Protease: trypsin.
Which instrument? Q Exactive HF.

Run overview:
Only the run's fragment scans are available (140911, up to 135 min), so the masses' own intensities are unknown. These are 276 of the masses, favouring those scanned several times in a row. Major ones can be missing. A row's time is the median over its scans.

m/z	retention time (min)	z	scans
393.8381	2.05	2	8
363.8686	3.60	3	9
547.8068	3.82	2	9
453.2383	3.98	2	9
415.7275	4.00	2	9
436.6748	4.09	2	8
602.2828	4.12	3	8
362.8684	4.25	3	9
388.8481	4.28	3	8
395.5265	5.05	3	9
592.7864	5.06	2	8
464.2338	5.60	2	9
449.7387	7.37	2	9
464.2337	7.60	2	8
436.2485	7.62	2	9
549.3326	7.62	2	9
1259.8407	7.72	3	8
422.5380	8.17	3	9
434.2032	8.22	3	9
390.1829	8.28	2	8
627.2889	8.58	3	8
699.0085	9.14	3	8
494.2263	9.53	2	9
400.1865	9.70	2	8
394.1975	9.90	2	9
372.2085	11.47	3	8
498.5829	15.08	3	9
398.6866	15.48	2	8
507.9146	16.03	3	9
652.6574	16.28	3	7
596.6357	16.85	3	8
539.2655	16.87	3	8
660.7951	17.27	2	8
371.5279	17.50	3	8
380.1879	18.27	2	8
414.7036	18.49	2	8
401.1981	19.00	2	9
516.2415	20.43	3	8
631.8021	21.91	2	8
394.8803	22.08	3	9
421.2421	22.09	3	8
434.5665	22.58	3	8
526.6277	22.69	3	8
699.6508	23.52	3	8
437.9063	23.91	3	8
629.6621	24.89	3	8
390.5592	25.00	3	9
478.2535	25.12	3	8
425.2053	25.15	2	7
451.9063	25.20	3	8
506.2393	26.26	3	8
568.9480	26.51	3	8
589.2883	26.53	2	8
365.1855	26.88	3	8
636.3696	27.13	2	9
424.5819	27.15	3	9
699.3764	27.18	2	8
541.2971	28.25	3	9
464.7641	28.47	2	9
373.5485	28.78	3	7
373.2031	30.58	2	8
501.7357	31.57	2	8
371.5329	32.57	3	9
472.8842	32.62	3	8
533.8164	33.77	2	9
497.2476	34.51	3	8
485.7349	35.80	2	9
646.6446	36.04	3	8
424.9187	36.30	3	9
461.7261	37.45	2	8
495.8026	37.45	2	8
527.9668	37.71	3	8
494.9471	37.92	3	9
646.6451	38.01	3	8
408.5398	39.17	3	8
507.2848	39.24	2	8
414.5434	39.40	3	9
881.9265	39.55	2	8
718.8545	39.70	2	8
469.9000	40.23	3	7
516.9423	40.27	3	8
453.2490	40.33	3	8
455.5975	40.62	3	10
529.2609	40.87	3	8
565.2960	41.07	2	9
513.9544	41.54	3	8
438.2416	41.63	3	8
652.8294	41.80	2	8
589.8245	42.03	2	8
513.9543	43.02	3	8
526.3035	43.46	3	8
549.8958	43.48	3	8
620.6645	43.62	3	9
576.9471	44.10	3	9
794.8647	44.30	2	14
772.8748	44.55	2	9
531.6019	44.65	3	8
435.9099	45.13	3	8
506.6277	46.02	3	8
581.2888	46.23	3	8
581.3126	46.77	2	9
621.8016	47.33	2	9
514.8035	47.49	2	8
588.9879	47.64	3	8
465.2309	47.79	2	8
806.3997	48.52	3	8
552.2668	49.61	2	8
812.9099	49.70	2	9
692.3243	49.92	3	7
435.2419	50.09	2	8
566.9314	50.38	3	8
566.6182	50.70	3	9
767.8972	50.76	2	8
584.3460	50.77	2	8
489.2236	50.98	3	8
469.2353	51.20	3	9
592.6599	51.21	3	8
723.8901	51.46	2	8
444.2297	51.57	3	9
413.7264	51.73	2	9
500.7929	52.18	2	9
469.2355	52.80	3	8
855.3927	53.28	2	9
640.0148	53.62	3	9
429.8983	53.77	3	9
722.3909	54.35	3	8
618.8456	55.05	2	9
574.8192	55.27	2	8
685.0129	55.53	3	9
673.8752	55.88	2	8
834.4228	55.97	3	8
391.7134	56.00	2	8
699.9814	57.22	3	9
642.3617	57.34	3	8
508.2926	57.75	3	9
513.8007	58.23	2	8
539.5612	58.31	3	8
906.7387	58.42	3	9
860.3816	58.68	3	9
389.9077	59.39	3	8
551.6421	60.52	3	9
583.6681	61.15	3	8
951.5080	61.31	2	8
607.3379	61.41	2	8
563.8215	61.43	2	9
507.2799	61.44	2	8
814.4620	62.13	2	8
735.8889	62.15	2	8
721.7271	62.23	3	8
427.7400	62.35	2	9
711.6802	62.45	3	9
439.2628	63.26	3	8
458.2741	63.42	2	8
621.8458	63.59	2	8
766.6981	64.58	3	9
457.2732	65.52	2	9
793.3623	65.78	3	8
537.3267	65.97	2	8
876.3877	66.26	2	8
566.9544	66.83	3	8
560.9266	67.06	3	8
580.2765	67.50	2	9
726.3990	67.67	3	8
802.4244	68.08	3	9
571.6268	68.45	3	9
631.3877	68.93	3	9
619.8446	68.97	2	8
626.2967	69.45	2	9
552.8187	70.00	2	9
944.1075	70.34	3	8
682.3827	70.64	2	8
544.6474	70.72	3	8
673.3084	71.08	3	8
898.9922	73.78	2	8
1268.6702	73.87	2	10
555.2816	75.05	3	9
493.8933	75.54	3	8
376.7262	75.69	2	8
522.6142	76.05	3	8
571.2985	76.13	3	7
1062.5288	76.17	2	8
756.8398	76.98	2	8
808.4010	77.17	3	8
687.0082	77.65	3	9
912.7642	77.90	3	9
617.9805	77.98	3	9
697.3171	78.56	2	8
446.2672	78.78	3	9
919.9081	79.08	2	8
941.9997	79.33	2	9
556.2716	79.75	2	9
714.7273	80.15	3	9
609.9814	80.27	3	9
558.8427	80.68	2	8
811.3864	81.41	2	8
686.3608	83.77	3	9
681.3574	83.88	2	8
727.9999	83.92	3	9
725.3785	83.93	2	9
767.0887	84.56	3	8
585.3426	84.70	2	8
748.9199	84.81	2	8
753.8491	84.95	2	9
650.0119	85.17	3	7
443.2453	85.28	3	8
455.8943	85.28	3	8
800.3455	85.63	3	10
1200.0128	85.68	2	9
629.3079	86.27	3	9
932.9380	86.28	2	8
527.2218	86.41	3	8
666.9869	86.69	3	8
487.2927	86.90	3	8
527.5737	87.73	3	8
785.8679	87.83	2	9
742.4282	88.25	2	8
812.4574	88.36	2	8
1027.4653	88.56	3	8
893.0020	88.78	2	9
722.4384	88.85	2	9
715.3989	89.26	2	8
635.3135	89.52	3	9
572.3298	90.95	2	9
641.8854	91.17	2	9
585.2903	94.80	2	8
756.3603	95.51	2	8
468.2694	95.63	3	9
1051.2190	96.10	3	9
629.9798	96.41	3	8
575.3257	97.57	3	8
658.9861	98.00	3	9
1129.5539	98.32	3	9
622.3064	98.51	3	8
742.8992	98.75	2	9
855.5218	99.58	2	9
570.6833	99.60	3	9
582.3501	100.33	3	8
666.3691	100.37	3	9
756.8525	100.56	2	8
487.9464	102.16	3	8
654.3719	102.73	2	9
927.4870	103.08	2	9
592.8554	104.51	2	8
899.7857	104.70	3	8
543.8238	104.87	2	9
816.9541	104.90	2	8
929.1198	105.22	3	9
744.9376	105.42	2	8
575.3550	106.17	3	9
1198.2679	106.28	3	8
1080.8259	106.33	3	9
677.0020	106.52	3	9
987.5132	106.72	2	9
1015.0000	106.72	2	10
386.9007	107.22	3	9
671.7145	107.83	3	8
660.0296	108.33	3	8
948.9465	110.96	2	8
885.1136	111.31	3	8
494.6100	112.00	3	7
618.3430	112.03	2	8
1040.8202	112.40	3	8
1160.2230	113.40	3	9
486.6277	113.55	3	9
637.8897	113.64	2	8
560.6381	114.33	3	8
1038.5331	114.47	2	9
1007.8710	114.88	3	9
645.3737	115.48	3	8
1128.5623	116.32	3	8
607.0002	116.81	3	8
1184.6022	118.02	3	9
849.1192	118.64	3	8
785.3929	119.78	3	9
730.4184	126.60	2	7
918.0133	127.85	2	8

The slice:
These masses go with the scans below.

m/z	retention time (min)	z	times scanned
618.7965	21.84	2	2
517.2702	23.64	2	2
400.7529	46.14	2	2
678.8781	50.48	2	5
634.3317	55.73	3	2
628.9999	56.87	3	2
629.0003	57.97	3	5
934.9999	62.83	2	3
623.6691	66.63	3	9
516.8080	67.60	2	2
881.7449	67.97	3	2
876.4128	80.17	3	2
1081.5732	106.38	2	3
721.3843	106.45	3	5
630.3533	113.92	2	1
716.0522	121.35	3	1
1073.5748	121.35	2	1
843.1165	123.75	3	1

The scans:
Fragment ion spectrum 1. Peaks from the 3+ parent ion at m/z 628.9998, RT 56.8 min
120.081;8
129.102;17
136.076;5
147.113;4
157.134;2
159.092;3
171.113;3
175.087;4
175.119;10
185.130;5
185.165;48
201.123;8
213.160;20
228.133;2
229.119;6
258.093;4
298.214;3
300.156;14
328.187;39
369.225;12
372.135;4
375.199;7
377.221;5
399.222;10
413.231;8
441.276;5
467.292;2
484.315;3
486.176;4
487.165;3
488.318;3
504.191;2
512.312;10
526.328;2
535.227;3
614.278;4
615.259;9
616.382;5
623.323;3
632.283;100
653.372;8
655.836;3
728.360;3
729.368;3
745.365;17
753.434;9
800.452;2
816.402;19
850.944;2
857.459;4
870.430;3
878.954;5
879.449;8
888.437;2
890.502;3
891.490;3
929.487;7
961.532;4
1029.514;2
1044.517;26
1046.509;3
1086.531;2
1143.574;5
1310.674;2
Fragment ions: 175.119 y1 +R | 488.318 y4 +LTV | 616.382 y5 +Q | 753.434 y6 +H | 377.221 y6²⁺ | 890.502 y7 +H | 961.532 y8 +A | 1310.674 y10 +FW[Oxidation] | 655.836 y10²⁺ | 729.368 y11²⁺ +F | 878.954 y14²⁺ +GEL | 870.430 y14-NH3²⁺ | 623.323 precursor-NH3³⁺ | 120.081 F immonium | 159.092 W immonium | 879.449 y14²⁺ isotope
Possible identities:
* KGELFFW[Oxidation]AHHQLTVR | 0.40

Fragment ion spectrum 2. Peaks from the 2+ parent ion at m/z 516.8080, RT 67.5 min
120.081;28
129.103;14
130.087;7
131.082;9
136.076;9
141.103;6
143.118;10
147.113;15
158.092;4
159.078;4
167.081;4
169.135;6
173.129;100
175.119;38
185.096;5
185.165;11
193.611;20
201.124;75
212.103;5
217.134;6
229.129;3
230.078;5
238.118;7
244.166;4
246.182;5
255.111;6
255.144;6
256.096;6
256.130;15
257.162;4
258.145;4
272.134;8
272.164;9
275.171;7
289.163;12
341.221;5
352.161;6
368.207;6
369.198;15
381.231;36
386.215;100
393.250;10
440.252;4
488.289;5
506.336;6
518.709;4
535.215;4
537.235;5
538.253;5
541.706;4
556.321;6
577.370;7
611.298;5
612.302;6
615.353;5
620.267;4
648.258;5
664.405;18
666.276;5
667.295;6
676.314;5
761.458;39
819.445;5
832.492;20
Fragment ions: 147.113 y1 +K | 246.182 y2 +V | 393.250 y3 +F | 506.336 y4 +L | 577.370 y5 +A | 664.405 y6 +S | 761.458 y7 +P | 381.231 y7²⁺ | 832.492 y8 +A | 201.124 b2 +SL | 272.164 b3 +A | 129.103 y1-H2O | 130.087 y1-NH3 | 173.129 a2 | 244.166 a3 | 131.082 internal-SA-CO | 159.078 internal-SA | 238.118 internal-APS-H2O | 256.130 internal-APS | 615.353 internal-PSALFV | 120.081 F immonium
Possible identities:
* SLAPSALFVK | 0.99

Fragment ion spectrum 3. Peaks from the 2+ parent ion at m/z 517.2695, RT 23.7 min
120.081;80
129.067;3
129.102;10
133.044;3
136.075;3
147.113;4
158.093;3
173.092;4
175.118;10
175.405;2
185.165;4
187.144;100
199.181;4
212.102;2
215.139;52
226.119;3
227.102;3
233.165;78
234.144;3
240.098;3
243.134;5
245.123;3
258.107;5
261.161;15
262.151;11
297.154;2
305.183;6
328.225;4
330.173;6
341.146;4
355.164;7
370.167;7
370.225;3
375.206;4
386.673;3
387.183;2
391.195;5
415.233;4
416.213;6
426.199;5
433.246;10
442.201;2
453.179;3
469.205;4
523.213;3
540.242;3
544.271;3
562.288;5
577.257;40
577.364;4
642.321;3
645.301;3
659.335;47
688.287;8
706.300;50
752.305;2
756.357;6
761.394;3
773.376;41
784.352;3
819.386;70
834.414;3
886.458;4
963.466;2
Fragment ions: 147.113 y1 +K | 234.144 y2 +S | 305.183 y3 +A | 433.246 y4 +Q | 562.288 y5 +E | 659.335 y6 +P | 330.173 y6²⁺ | 773.376 y7 +N | 886.458 y8 +I | 261.161 b2 +FI | 375.206 b3 +N | 129.102 y1-H2O | 415.233 y4-H2O | 416.213 y4-NH3 | 544.271 y5-H2O | 642.321 y6-NH3 | 756.357 y7-NH3 | 233.165 a2 | 212.102 internal-NP | 227.102 internal-PE | 240.098 internal-EQ-H2O | 258.107 internal-EQ | 341.146 internal-NPE | 355.164 internal-PEQ | 426.199 internal-PEQA | 469.205 internal-NPEQ | 120.081 F immonium
Possible identities:
* FINPEQASK | 0.99
Probably mixed in: TLLEGEESR (2+), giving 175.118 y1 | 215.139 b2 | 262.151 y2 | 328.225 b3 | 391.195 y3 | 577.257 y5 | 706.300 y6 | 819.386 y7

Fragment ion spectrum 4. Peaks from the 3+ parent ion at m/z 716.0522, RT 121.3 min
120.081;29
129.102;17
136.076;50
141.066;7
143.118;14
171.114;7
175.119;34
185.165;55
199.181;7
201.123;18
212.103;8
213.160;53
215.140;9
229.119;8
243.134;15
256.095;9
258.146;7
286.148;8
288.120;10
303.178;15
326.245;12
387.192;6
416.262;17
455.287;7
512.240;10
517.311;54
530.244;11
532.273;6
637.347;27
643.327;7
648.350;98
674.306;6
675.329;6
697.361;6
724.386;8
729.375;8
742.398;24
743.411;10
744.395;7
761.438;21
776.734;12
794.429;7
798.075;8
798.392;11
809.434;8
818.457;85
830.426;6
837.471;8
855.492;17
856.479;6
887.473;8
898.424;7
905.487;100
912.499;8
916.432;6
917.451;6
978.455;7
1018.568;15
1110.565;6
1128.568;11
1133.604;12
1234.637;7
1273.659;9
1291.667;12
Fragment ions: 175.119 y1 +R | 303.178 y2 +Q | 416.262 y3 +L | 517.311 y4 +T | 648.350 y5 +M | 761.438 y6 +I | 818.457 y7 +G | 905.487 y8 +S | 1018.568 y9 +L | 1133.604 y10 +D | 1234.637 y11 +T | 1291.667 y12 +G | 213.160 b2 +VL | 326.245 b3 +L | 455.287 b4 +E | 742.398 b7 +TAD | 855.492 b8 +L | 912.499 b9 +G | 1128.568 b11 +TD | 286.148 y2-NH3 | 887.473 y8-H2O | 1273.659 y12-H2O | 724.386 b7-H2O | 837.471 b8-H2O | 1110.565 b11-H2O | 185.165 a2 | 143.118 internal-LG-CO | 171.114 internal-LG | 201.123 internal-LS | 215.140 internal-TL | 229.119 internal-DL | 243.134 internal-LE | 258.146 internal-LSG | 288.120 internal-TAD
Possible identities:
* VLLETADLGTDLSGIMTLQR | 0.99

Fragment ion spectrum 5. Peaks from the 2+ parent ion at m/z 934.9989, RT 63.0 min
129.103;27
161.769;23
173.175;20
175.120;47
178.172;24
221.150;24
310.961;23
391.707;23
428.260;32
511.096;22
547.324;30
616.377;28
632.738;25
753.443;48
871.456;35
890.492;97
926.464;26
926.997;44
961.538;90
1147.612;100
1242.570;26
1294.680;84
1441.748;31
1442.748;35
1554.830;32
Fragment ions: 175.120 y1 +R | 616.377 y5 | 753.443 y6 +H | 890.492 y7 +H | 961.538 y8 +A | 1147.612 y9 +W | 1294.680 y10 +F | 1441.748 y11 +F | 1554.830 y12 +L | 1442.748 y11 isotope
Possible identities:
* KGELFFWAHHQLTVR | 0.99

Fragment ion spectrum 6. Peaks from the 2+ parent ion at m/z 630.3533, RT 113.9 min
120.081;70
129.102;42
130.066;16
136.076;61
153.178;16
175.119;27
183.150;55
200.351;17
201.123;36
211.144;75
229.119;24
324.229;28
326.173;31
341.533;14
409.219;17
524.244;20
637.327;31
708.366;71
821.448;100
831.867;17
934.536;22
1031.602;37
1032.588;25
Fragment ions: 175.119 y1 +R | 409.219 y3 +SF | 524.244 y4 +D | 637.327 y5 +I | 708.366 y6 +A | 821.448 y7 +I | 934.536 y8 +L | 1031.602 y9 +P | 229.119 b2 +DL | 326.173 b3 +P | 201.123 a2 | 183.150 internal-LP-CO | 211.144 internal-LP | 324.229 internal-LPL | 120.081 F immonium
Possible identities:
* DLPLIAIDSFR | 0.99

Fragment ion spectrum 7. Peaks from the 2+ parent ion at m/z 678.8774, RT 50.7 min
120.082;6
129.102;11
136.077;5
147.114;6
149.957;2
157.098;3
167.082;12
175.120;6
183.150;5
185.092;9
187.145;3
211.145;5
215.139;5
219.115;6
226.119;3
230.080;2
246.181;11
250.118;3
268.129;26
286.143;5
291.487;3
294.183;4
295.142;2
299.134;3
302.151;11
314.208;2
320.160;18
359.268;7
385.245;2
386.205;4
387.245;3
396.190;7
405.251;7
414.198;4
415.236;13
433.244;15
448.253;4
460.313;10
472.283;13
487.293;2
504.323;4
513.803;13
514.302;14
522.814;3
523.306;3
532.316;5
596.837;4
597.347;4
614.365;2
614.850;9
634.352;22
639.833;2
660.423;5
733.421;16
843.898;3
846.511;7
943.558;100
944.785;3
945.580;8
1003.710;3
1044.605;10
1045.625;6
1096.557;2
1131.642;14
Fragment ions: 175.120 y1 +R | 448.253 y4 +ATT | 634.352 y6 +SV | 733.421 y7 +V | 846.511 y8 +L | 943.558 y9 +P | 472.283 y9²⁺ | 1044.605 y10 +T | 522.814 y10²⁺ | 1131.642 y11 +S | 614.850 y12²⁺ +P | 226.119 b3 +GAP | 414.198 b5 +ST | 513.803 y10-H2O²⁺ | 514.302 y10-NH3²⁺ | 295.142 b4-H2O | 396.190 b5-H2O | 386.205 a5 | 157.098 internal-PS-CO | 167.082 internal-PS-H2O | 183.150 internal-PL-CO | 185.092 internal-PS | 211.145 internal-PL | 268.129 internal-PST-H2O | 286.143 internal-PST
Possible identities:
* GAPSTPLVSVATTR | 0.99

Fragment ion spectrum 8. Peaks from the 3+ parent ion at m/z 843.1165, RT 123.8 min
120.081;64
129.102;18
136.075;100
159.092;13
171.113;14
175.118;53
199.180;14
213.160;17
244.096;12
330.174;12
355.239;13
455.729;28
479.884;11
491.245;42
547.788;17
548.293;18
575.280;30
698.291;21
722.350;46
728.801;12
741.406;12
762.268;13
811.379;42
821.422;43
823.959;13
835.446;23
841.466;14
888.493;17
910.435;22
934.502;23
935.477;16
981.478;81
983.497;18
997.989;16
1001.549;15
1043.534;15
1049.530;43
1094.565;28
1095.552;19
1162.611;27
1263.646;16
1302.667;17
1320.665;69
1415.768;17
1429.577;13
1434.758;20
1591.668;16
Fragment ions: 175.118 y1 +R | 835.446 y7 | 934.502 y8 +V | 1049.530 y9 +D | 1162.611 y10 +L | 1263.646 y11 +T | 1320.665 y12 +G | 1001.549 y19²⁺ | 811.379 b7 | 910.435 b8 +V | 455.729 b8²⁺ | 981.478 b9 +A | 491.245 b9²⁺ | 1094.565 b10 +I | 547.788 b10²⁺ | 1302.667 y12-H2O | 1415.768 y13-H2O | 171.113 internal-VA | 120.081 F immonium | 548.293 b10²⁺ isotope
Possible identities:
* QHM[Oxidation]LADVVAIIGTLDVVFGEIDR | 0.99

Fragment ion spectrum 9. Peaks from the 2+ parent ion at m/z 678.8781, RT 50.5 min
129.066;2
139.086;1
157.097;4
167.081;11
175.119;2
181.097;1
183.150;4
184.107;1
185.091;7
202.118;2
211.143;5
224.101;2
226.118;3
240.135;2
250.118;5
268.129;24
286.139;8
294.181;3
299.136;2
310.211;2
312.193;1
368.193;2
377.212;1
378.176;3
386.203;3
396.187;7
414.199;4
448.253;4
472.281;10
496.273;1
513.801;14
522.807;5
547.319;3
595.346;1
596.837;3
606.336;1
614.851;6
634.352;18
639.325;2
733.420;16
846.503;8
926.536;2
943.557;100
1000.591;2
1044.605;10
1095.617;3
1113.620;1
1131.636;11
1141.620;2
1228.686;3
The same precursor as scan 7 and at about the same time. The peaks in common include scan 7's y7, y8, y9, y9²⁺, y10, y10²⁺, y11 and y12²⁺.
Fragment ions: 175.119 y1 +R | 377.212 y3 +TT | 448.253 y4 +A | 547.319 y5 +V | 634.352 y6 +S | 733.420 y7 +V | 846.503 y8 +L | 943.557 y9 +P | 472.281 y9²⁺ | 1044.605 y10 +T | 522.807 y10²⁺ | 1131.636 y11 +S | 1228.686 y12 +P | 614.851 y12²⁺ | 129.066 b2 +GA | 226.118 b3 +P | 414.199 b5 +ST | 926.536 y9-NH3 | 513.801 y10-H2O²⁺ | 1113.620 y11-H2O | 396.187 b5-H2O | 386.203 a5 | 157.097 internal-PS-CO | 167.081 internal-PS-H2O | 183.150 internal-PL-CO | 185.091 internal-PS | 211.143 internal-PL | 268.129 internal-PST-H2O | 286.139 internal-PST | 294.181 internal-TPL-H2O | 310.211 internal-PLV | 312.193 internal-TPL | 496.273 internal-PSTPL | 595.346 internal-PSTPLV
Possible identities:
* GAPSTPLVSVATTR | 0.99

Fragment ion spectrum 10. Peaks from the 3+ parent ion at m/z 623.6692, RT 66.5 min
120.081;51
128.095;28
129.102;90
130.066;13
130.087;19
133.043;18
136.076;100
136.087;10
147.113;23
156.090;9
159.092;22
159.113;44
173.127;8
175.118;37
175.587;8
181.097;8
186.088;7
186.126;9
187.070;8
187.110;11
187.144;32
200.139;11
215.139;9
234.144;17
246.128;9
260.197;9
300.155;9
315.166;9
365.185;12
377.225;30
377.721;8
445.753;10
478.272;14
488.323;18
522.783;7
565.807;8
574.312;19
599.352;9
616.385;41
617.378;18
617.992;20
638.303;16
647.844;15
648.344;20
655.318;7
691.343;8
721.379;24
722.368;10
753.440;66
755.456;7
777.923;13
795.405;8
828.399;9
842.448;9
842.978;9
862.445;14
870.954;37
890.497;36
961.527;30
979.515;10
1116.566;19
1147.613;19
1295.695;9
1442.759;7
The same neutral mass as scan 5, at another charge, but 3 min later. Recurring here: that scan's y1, y5, y6, y7, y8 and y9.
Fragment ions: 175.118 y1 +R | 488.323 y4 +LTV | 616.385 y5 +Q | 753.440 y6 +H | 377.225 y6²⁺ | 890.497 y7 +H | 445.753 y7²⁺ | 961.527 y8 +A | 1147.613 y9 +W | 574.312 y9²⁺ | 647.844 y10²⁺ +F | 721.379 y11²⁺ +F | 777.923 y12²⁺ +L | 842.448 y13²⁺ +E | 870.954 y14²⁺ +G | 186.126 b2 +KG | 315.166 b3 +E | 979.515 b8 | 1116.566 b9 +H | 691.343 b11²⁺ +HQ | 599.352 y5-NH3 | 565.807 y9-NH3²⁺ | 862.445 y14-NH3²⁺ | 617.992 precursor-NH3³⁺ | 187.070 internal-GE | 187.144 internal-LT-CO | 215.139 internal-LT | 300.155 internal-GEL | 120.081 F immonium | 159.092 W immonium | 648.344 y10²⁺ isotope
Possible identities:
* KGELFFWAHHQLTVR | 0.99

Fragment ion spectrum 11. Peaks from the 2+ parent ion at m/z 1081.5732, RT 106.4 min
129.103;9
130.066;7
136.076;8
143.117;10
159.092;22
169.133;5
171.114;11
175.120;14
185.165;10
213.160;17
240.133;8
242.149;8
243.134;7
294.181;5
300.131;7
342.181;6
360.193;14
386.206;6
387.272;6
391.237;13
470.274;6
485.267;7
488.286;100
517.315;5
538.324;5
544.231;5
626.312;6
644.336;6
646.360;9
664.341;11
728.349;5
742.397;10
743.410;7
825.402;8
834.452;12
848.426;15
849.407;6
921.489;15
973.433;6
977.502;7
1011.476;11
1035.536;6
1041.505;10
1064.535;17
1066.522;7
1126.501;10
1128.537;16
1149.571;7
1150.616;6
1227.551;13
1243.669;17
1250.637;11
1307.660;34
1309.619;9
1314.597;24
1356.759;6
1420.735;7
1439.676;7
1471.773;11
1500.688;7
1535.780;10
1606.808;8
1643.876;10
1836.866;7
Relative to scan 4, the neutral mass is about 16.00 Da heavier. Recurring here: scan 4's b2, b7, y1 and y4. Shifted by that mass: that scan's y5 to 664.341, y7 to 834.452, y8 to 921.489, y11 to 1250.637, y12 to 1307.660.
Fragment ions: 175.120 y1 +R | 517.315 y4 +TLQ | 664.341 y5 +M[Oxidation] | 834.452 y7 +GI | 921.489 y8 +S | 1149.571 y10 +DL | 1250.637 y11 +T | 1307.660 y12 +G | 1420.735 y13 +L | 1535.780 y14 +D | 1606.808 y15 +A | 1836.866 y17 +ET | 213.160 b2 +VL | 742.397 b7 | 1243.669 y12-CH4SO | 1471.773 y14-CH4SO | 538.324 b5-H2O | 185.165 a2
Possible identities:
* VLLETADLGTDLSGIM[Oxidation]TLQR | 0.99

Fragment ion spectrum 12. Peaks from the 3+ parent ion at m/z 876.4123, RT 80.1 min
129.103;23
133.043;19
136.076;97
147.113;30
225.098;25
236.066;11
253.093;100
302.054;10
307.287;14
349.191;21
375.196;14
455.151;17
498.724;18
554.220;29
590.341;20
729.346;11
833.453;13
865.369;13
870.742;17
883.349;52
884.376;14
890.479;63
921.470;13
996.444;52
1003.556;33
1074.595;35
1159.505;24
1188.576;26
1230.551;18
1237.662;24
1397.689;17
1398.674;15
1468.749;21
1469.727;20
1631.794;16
Fragment ions: 147.113 y1 +K | 349.191 y3 +AM | 590.341 y5 +LQ | 833.453 y7 +KD | 890.479 y8 +G | 1003.556 y9 +I | 1074.595 y10 +A | 1237.662 y11 +Y | 1397.689 y12 +C[Carbamidomethyl] | 1468.749 y13 +A | 1631.794 y14 +Y | 253.093 b2 +DH | 455.151 b4 +SD | 554.220 b5 +V | 883.349 b8 +SNQ | 996.444 b9 +L | 498.724 b9²⁺ | 1159.505 b10 +Y | 1230.551 b11 +A | 129.103 y1-H2O | 225.098 a2 | 870.742 precursor-NH3³⁺ | 133.043 C(cam) immonium | 136.076 Y immonium
Possible identities:
* DHSDVSNQLYAC[Carbamidomethyl]YAIGKDLQAMK | 0.99

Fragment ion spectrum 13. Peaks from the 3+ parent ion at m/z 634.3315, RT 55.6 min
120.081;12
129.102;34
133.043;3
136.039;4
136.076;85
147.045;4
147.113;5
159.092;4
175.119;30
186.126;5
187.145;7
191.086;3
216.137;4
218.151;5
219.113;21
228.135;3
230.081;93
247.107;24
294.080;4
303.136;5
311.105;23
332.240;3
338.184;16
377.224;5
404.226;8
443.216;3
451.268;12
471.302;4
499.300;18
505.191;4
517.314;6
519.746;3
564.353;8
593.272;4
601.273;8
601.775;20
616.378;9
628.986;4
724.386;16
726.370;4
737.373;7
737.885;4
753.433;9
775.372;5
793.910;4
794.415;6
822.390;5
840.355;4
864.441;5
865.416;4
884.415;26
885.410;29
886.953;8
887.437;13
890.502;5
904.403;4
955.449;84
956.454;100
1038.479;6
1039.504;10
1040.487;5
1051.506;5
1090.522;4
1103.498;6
Fragment ions: 175.119 y1 +R | 616.378 y5 | 753.433 y6 +H | 377.224 y6²⁺ | 890.502 y7 +H | 737.373 y11²⁺ | 793.910 y12²⁺ +L | 886.953 y14²⁺ +GE | 186.126 b2 +KG | 471.302 y4-NH3 | 120.081 F immonium | 159.092 W immonium | 794.415 y12²⁺ isotope
Possible identities:
* KGELFFW[Dioxidation]AHHQLTVR | 0.35

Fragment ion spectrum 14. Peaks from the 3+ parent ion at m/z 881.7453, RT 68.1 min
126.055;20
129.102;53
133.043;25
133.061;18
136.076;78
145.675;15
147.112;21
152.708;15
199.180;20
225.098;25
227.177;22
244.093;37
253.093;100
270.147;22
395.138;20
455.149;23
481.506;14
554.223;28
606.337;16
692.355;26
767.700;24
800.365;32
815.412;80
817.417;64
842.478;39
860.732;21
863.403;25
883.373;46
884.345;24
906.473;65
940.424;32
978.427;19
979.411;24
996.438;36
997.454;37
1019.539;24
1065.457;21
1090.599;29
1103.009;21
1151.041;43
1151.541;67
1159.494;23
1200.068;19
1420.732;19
Compared with scan 12, this peptide measures about 16.00 Da heavier. Shared peaks include scan 12's b2, b4, b5, b9, b10 and y1. Shifted by that mass: that scan's y5 to 606.337, y8 to 906.473, y9 to 1019.539, y10 to 1090.599.
Fragment ions: 147.112 y1 +K | 606.337 y5 | 906.473 y8 +GKD | 1019.539 y9 +I | 1090.599 y10 +A | 253.093 b2 +DH | 455.149 b4 +SD | 554.223 b5 +V | 996.438 b9 | 1159.494 b10 +Y | 129.102 y1-H2O | 842.478 y8-CH4SO | 1420.732 y13-CH4SO | 978.427 b9-H2O | 979.411 b9-NH3 | 225.098 a2 | 395.138 internal-YAC[Carbamidomethyl] | 133.043 C(cam) immonium | 136.076 Y immonium
Possible identities:
* DHSDVSNQLYAC[Carbamidomethyl]YAIGKDLQAM[Oxidation]K | 0.90

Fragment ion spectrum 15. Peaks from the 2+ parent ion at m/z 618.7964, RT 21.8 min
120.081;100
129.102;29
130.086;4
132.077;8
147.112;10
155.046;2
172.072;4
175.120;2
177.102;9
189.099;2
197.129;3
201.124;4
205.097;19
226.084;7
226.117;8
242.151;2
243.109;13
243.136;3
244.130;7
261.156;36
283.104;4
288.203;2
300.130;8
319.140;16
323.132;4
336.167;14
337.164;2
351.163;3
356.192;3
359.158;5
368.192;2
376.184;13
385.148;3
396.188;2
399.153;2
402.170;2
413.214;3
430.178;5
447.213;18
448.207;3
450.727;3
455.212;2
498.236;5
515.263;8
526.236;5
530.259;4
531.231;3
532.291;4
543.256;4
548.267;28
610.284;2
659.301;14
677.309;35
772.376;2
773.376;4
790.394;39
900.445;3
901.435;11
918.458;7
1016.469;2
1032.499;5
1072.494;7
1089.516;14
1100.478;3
Fragment ions: 147.112 y1 +K | 261.156 y2 +N | 548.267 y5 +SAE | 677.309 y6 +E | 790.394 y7 +L | 918.458 y8 +Q | 1032.499 y9 +N | 1089.516 y10 +G | 205.097 b2 +FG | 319.140 b3 +N | 129.102 y1-H2O | 130.086 y1-NH3 | 244.130 y2-NH3 | 530.259 y5-H2O | 659.301 y6-H2O | 772.376 y7-H2O | 900.445 y8-H2O | 901.435 y8-NH3 | 450.727 y8-H2O²⁺ | 1072.494 y10-NH3 | 543.256 b5-NH3 | 177.102 a2 | 610.284 precursor-NH3²⁺ | 172.072 internal-GN | 242.151 internal-QL | 243.109 internal-NQ | 243.136 internal-LE | 300.130 internal-GNQ | 356.192 internal-NQL | 413.214 internal-GNQL | 120.081 F immonium
Possible identities:
* FGNQLESAENK | 0.99

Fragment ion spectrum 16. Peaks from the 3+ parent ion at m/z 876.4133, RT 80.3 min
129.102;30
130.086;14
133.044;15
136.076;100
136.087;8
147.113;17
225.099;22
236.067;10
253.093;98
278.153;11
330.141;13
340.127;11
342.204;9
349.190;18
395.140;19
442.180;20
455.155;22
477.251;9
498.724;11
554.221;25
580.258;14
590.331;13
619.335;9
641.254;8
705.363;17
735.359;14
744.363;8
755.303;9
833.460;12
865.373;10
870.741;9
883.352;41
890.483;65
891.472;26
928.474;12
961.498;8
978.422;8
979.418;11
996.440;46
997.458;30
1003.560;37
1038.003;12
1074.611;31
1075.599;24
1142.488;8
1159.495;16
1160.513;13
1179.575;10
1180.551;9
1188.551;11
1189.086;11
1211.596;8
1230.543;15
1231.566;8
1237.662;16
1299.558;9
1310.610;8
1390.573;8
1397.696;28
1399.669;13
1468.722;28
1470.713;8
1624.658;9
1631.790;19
The same precursor as scan 12 and at about the same time. Recurring here: scan 12's y7, y8, y9, y10, y11, y12, y13 and y14.
Fragment ions: 147.113 y1 +K | 278.153 y2 +M | 349.190 y3 +A | 477.251 y4 +Q | 590.331 y5 +L | 705.363 y6 +D | 833.460 y7 +K | 890.483 y8 +G | 1003.560 y9 +I | 1074.611 y10 +A | 1237.662 y11 +Y | 619.335 y11²⁺ | 1397.696 y12 +C[Carbamidomethyl] | 1468.722 y13 +A | 1631.790 y14 +Y | 253.093 b2 +DH | 340.127 b3 +S | 455.155 b4 +D | 554.221 b5 +V | 641.254 b6 +S | 755.303 b7 +N | 883.352 b8 +Q | 442.180 b8²⁺ | 996.440 b9 +L | 498.724 b9²⁺ | 1159.495 b10 +Y | 580.258 b10²⁺ | 1230.543 b11 +A | 1390.573 b12 +C[Carbamidomethyl] | 1624.658 b14 +YA | 129.102 y1-H2O | 130.086 y1-NH3 | 928.474 y16-NH3²⁺ | 1179.575 y21-NH3²⁺ | 978.422 b9-H2O | 979.418 b9-NH3 | 1142.488 b10-NH3 | 225.099 a2 | 870.741 precursor-NH3³⁺ | 330.141 internal-SNQ | 395.140 internal-YAC[Carbamidomethyl] | 133.044 C(cam) immonium | 136.076 Y immonium
Possible identities:
* DHSDVSNQLYAC[Carbamidomethyl]YAIGKDLQAMK | 0.99

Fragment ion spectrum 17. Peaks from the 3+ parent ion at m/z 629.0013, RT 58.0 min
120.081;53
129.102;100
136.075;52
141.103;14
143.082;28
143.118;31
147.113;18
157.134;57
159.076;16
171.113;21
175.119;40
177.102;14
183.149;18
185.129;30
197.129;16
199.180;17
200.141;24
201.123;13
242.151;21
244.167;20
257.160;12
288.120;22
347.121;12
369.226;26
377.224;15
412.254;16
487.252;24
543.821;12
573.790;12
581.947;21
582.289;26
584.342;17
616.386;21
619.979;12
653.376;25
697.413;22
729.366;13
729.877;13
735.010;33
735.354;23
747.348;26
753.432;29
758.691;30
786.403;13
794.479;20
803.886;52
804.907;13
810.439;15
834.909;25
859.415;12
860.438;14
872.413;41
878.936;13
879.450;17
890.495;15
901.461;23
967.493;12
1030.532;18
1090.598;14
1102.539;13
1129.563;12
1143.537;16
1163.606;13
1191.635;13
Against scan 10, this peptide measures about 16.00 Da heavier. Shared peaks include scan 10's y1, y5, y6, y6²⁺ and y7. Shifted by that mass, divided by the ion's charge: that scan's y9 to 1163.606, y11²⁺ to 729.366, y14²⁺ to 878.936.
Fragment ions: 175.119 y1 +R | 616.386 y5 | 753.432 y6 +H | 377.224 y6²⁺ | 890.495 y7 +H | 1163.606 y9 +W[Oxidation]A | 729.366 y11²⁺ +FF | 878.936 y14²⁺ +GEL | 257.160 y2-NH3 | 573.790 y9-NH3²⁺ | 120.081 F immonium
Possible identities:
* KGELFFW[Oxidation]AHHQLTVR | 0.70

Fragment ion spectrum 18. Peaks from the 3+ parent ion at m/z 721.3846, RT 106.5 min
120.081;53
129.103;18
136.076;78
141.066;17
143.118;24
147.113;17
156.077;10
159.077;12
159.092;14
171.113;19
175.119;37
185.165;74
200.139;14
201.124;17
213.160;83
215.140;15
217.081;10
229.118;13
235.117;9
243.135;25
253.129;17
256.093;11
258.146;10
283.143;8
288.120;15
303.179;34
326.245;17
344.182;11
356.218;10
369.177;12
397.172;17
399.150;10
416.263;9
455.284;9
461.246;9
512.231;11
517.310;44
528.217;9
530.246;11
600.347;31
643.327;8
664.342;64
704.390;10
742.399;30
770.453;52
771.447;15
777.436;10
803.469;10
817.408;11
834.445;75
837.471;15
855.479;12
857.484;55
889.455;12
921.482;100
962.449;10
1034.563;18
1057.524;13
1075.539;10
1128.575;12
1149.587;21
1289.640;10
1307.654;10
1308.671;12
The same neutral mass as scan 11, in a different charge state and at about the same time. The peaks in common include scan 11's b7, y1, y4, y5, y7, y8, y10 and y12.
Fragment ions: 175.119 y1 +R | 303.179 y2 +Q | 416.263 y3 +L | 517.310 y4 +T | 664.342 y5 +M[Oxidation] | 777.436 y6 +I | 834.445 y7 +G | 921.482 y8 +S | 461.246 y8²⁺ | 1034.563 y9 +L | 1149.587 y10 +D | 1307.654 y12 +GT | 213.160 b2 +VL | 326.245 b3 +L | 455.284 b4 +E | 742.399 b7 +TAD | 855.479 b8 +L | 1128.575 b11 +GTD | 600.347 y5-CH4SO | 770.453 y7-CH4SO | 817.408 y7-NH3 | 857.484 y8-CH4SO | 1289.640 y12-H2O | 837.471 b8-H2O | 185.165 a2 | 141.066 internal-GT-H2O | 143.118 internal-LG-CO | 159.077 internal-GT | 171.113 internal-LG | 201.124 internal-LS | 215.140 internal-TL | 217.081 internal-TD | 229.118 internal-DL | 243.135 internal-LE | 258.146 internal-LSG | 288.120 internal-TAD | 344.182 internal-LET | 356.218 internal-LLE
Possible identities:
* VLLETADLGTDLSGIM[Oxidation]TLQR | 0.99

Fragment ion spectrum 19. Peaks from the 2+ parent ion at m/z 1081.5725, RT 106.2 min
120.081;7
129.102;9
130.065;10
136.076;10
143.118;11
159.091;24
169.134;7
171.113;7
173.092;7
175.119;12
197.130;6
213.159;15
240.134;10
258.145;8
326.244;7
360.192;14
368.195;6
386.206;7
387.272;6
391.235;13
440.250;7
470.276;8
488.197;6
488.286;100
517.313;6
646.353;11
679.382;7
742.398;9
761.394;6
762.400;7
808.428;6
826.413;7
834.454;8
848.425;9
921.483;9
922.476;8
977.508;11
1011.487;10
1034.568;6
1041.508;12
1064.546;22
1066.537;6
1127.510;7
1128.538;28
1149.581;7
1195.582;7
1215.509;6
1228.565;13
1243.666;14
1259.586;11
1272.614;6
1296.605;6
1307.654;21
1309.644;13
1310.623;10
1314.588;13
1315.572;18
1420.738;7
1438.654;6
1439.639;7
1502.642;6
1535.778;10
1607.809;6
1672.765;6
Same precursor as scan 11 and at about the same time. Shared peaks include scan 11's y1, y4, y7, y8, y10, y12, y13 and y14.
Fragment ions: 175.119 y1 +R | 517.313 y4 +TLQ | 834.454 y7 +GIM[Oxidation] | 921.483 y8 +S | 1034.568 y9 +L | 1149.581 y10 +D | 1307.654 y12 +GT | 1420.738 y13 +L | 1535.778 y14 +D | 213.159 b2 +VL | 326.244 b3 +L | 742.398 b7 | 1243.666 y12-CH4SO
Possible identities:
* VLLETADLGTDLSGIM[Oxidation]TLQR | 0.99

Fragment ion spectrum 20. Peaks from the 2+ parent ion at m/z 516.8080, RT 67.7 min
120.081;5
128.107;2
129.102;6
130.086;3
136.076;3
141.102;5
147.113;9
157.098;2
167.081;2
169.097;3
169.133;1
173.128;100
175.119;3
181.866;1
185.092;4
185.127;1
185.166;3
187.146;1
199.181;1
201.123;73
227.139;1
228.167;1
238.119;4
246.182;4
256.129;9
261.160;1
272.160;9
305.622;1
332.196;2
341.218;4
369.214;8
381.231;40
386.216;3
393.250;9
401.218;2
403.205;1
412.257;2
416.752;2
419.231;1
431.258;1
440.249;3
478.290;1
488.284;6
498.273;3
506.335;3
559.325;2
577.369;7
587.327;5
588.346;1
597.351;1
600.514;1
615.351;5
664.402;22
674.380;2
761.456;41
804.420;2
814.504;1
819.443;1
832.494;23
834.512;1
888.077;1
Same precursor as scan 2 and at about the same time. Recurring here: scan 2's y2, y3, y4, y5, y6, y7, y7²⁺ and y8.
Fragment ions: 147.113 y1 +K | 246.182 y2 +V | 393.250 y3 +F | 506.335 y4 +L | 577.369 y5 +A | 664.402 y6 +S | 761.456 y7 +P | 381.231 y7²⁺ | 832.494 y8 +A | 416.752 y8²⁺ | 201.123 b2 +SL | 272.160 b3 +A | 369.214 b4 +P | 129.102 y1-H2O | 130.086 y1-NH3 | 173.128 a2 | 341.218 a4 | 141.102 internal-AP-CO | 157.098 internal-PS-CO | 167.081 internal-PS-H2O | 169.097 internal-AP | 185.092 internal-PS | 185.127 internal-LA | 238.119 internal-APS-H2O | 256.129 internal-APS | 261.160 internal-LF | 332.196 internal-ALF | 419.231 internal-SALF | 615.351 internal-PSALFV | 120.081 F immonium
Possible identities:
* SLAPSALFVK | 0.99

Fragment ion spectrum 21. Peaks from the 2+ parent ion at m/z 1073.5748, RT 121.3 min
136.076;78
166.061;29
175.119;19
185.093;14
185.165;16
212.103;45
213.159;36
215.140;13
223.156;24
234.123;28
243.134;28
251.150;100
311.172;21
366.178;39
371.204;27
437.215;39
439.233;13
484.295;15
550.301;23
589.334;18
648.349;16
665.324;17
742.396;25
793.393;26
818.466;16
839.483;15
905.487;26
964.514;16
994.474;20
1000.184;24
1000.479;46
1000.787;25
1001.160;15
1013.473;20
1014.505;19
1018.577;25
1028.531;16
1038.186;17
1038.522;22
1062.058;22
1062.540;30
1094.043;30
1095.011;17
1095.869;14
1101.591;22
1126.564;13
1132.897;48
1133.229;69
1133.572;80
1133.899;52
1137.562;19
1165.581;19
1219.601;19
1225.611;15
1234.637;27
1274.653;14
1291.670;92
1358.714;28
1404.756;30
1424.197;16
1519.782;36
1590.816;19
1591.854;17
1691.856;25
Same neutral mass as scan 4, in a different charge state and at about the same time. Recurring here: scan 4's b7, y1, y5, y7, y8, y9, y11 and y12.
Fragment ions: 175.119 y1 +R | 648.349 y5 | 818.466 y7 +GI | 905.487 y8 +S | 1018.577 y9 +L | 1234.637 y11 +TD | 1291.670 y12 +G | 1404.756 y13 +L | 1519.782 y14 +D | 1590.816 y15 +A | 1691.856 y16 +T | 213.159 b2 +VL | 742.396 b7 | 1274.653 y12-NH3 | 185.165 a2
Possible identities:
* VLLETADLGTDLSGIMTLQR | 0.99

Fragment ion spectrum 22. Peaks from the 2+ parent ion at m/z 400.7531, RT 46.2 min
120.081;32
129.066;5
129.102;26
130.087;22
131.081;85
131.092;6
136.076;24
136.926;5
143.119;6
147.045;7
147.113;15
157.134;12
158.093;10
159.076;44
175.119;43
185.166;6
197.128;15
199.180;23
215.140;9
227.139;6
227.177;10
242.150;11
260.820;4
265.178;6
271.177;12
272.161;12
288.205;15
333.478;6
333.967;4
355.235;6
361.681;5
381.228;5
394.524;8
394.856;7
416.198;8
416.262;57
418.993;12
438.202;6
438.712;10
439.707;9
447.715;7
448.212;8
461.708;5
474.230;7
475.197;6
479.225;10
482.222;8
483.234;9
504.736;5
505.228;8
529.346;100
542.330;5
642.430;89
Fragment ions: 175.119 y1 +R | 288.205 y2 +I | 416.262 y3 +Q | 529.346 y4 +L | 265.178 y4²⁺ | 642.430 y5 +L | 159.076 b2 +SA | 272.161 b3 +L | 158.093 y1-NH3 | 271.177 y2-NH3 | 131.081 a2 | 199.180 internal-LL-CO | 227.177 internal-LL | 242.150 internal-LQ | 355.235 internal-LLQ
Possible identities:
* SALLQIR | 0.35
* SALLQLR | 0.35
The sequence fits with Ile and with Leu.

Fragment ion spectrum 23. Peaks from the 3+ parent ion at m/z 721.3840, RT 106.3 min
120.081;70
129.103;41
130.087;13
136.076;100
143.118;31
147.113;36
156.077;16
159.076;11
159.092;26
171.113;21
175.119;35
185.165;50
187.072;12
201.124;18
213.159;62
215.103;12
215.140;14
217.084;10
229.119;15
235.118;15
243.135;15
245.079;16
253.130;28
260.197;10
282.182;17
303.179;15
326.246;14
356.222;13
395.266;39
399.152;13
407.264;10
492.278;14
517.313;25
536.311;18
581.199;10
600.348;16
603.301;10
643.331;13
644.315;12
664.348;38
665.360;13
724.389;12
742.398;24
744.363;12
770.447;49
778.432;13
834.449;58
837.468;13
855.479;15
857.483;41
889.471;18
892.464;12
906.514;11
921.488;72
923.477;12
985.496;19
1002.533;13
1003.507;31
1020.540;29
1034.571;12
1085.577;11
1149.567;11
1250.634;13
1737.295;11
The same neutral mass as scan 19, in a different charge state and at about the same time. Recurring here: scan 19's b2, b3, b7, y1, y4, y7, y8 and y9.
Fragment ions: 175.119 y1 +R | 303.179 y2 +Q | 517.313 y4 +TL | 664.348 y5 +M[Oxidation] | 834.449 y7 +GI | 921.488 y8 +S | 1034.571 y9 +L | 1250.634 y11 +TD | 213.159 b2 +VL | 326.246 b3 +L | 742.398 b7 | 855.479 b8 +L | 600.348 y5-CH4SO | 857.483 y8-CH4SO | 724.389 b7-H2O | 837.468 b8-H2O | 185.165 a2 | 356.222 internal-LLE
Possible identities:
* VLLETADLGTDLSGIM[Oxidation]TLQR | 0.99

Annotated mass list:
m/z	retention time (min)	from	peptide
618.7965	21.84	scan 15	FGNQLESAENK
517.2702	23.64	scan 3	FINPEQASK
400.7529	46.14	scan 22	SALLQIR (only a guess)
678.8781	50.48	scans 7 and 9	GAPSTPLVSVATTR
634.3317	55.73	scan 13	KGELFFW[Dioxidation]AHHQLTVR (only a guess)
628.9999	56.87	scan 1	KGELFFW[Oxidation]AHHQLTVR (only a guess)
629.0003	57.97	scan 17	KGELFFW[Oxidation]AHHQLTVR (uncertain)
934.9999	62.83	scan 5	KGELFFWAHHQLTVR
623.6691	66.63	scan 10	KGELFFWAHHQLTVR
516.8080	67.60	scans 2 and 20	SLAPSALFVK
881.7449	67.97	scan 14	DHSDVSNQLYAC[Carbamidomethyl]YAIGKDLQAM[Oxidation]K
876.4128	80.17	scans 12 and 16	DHSDVSNQLYAC[Carbamidomethyl]YAIGKDLQAMK
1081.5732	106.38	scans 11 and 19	VLLETADLGTDLSGIM[Oxidation]TLQR
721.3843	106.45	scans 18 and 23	VLLETADLGTDLSGIM[Oxidation]TLQR
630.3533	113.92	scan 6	DLPLIAIDSFR
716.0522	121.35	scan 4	VLLETADLGTDLSGIMTLQR
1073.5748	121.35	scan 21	VLLETADLGTDLSGIMTLQR
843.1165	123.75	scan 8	QHM[Oxidation]LADVVAIIGTLDVVFGEIDR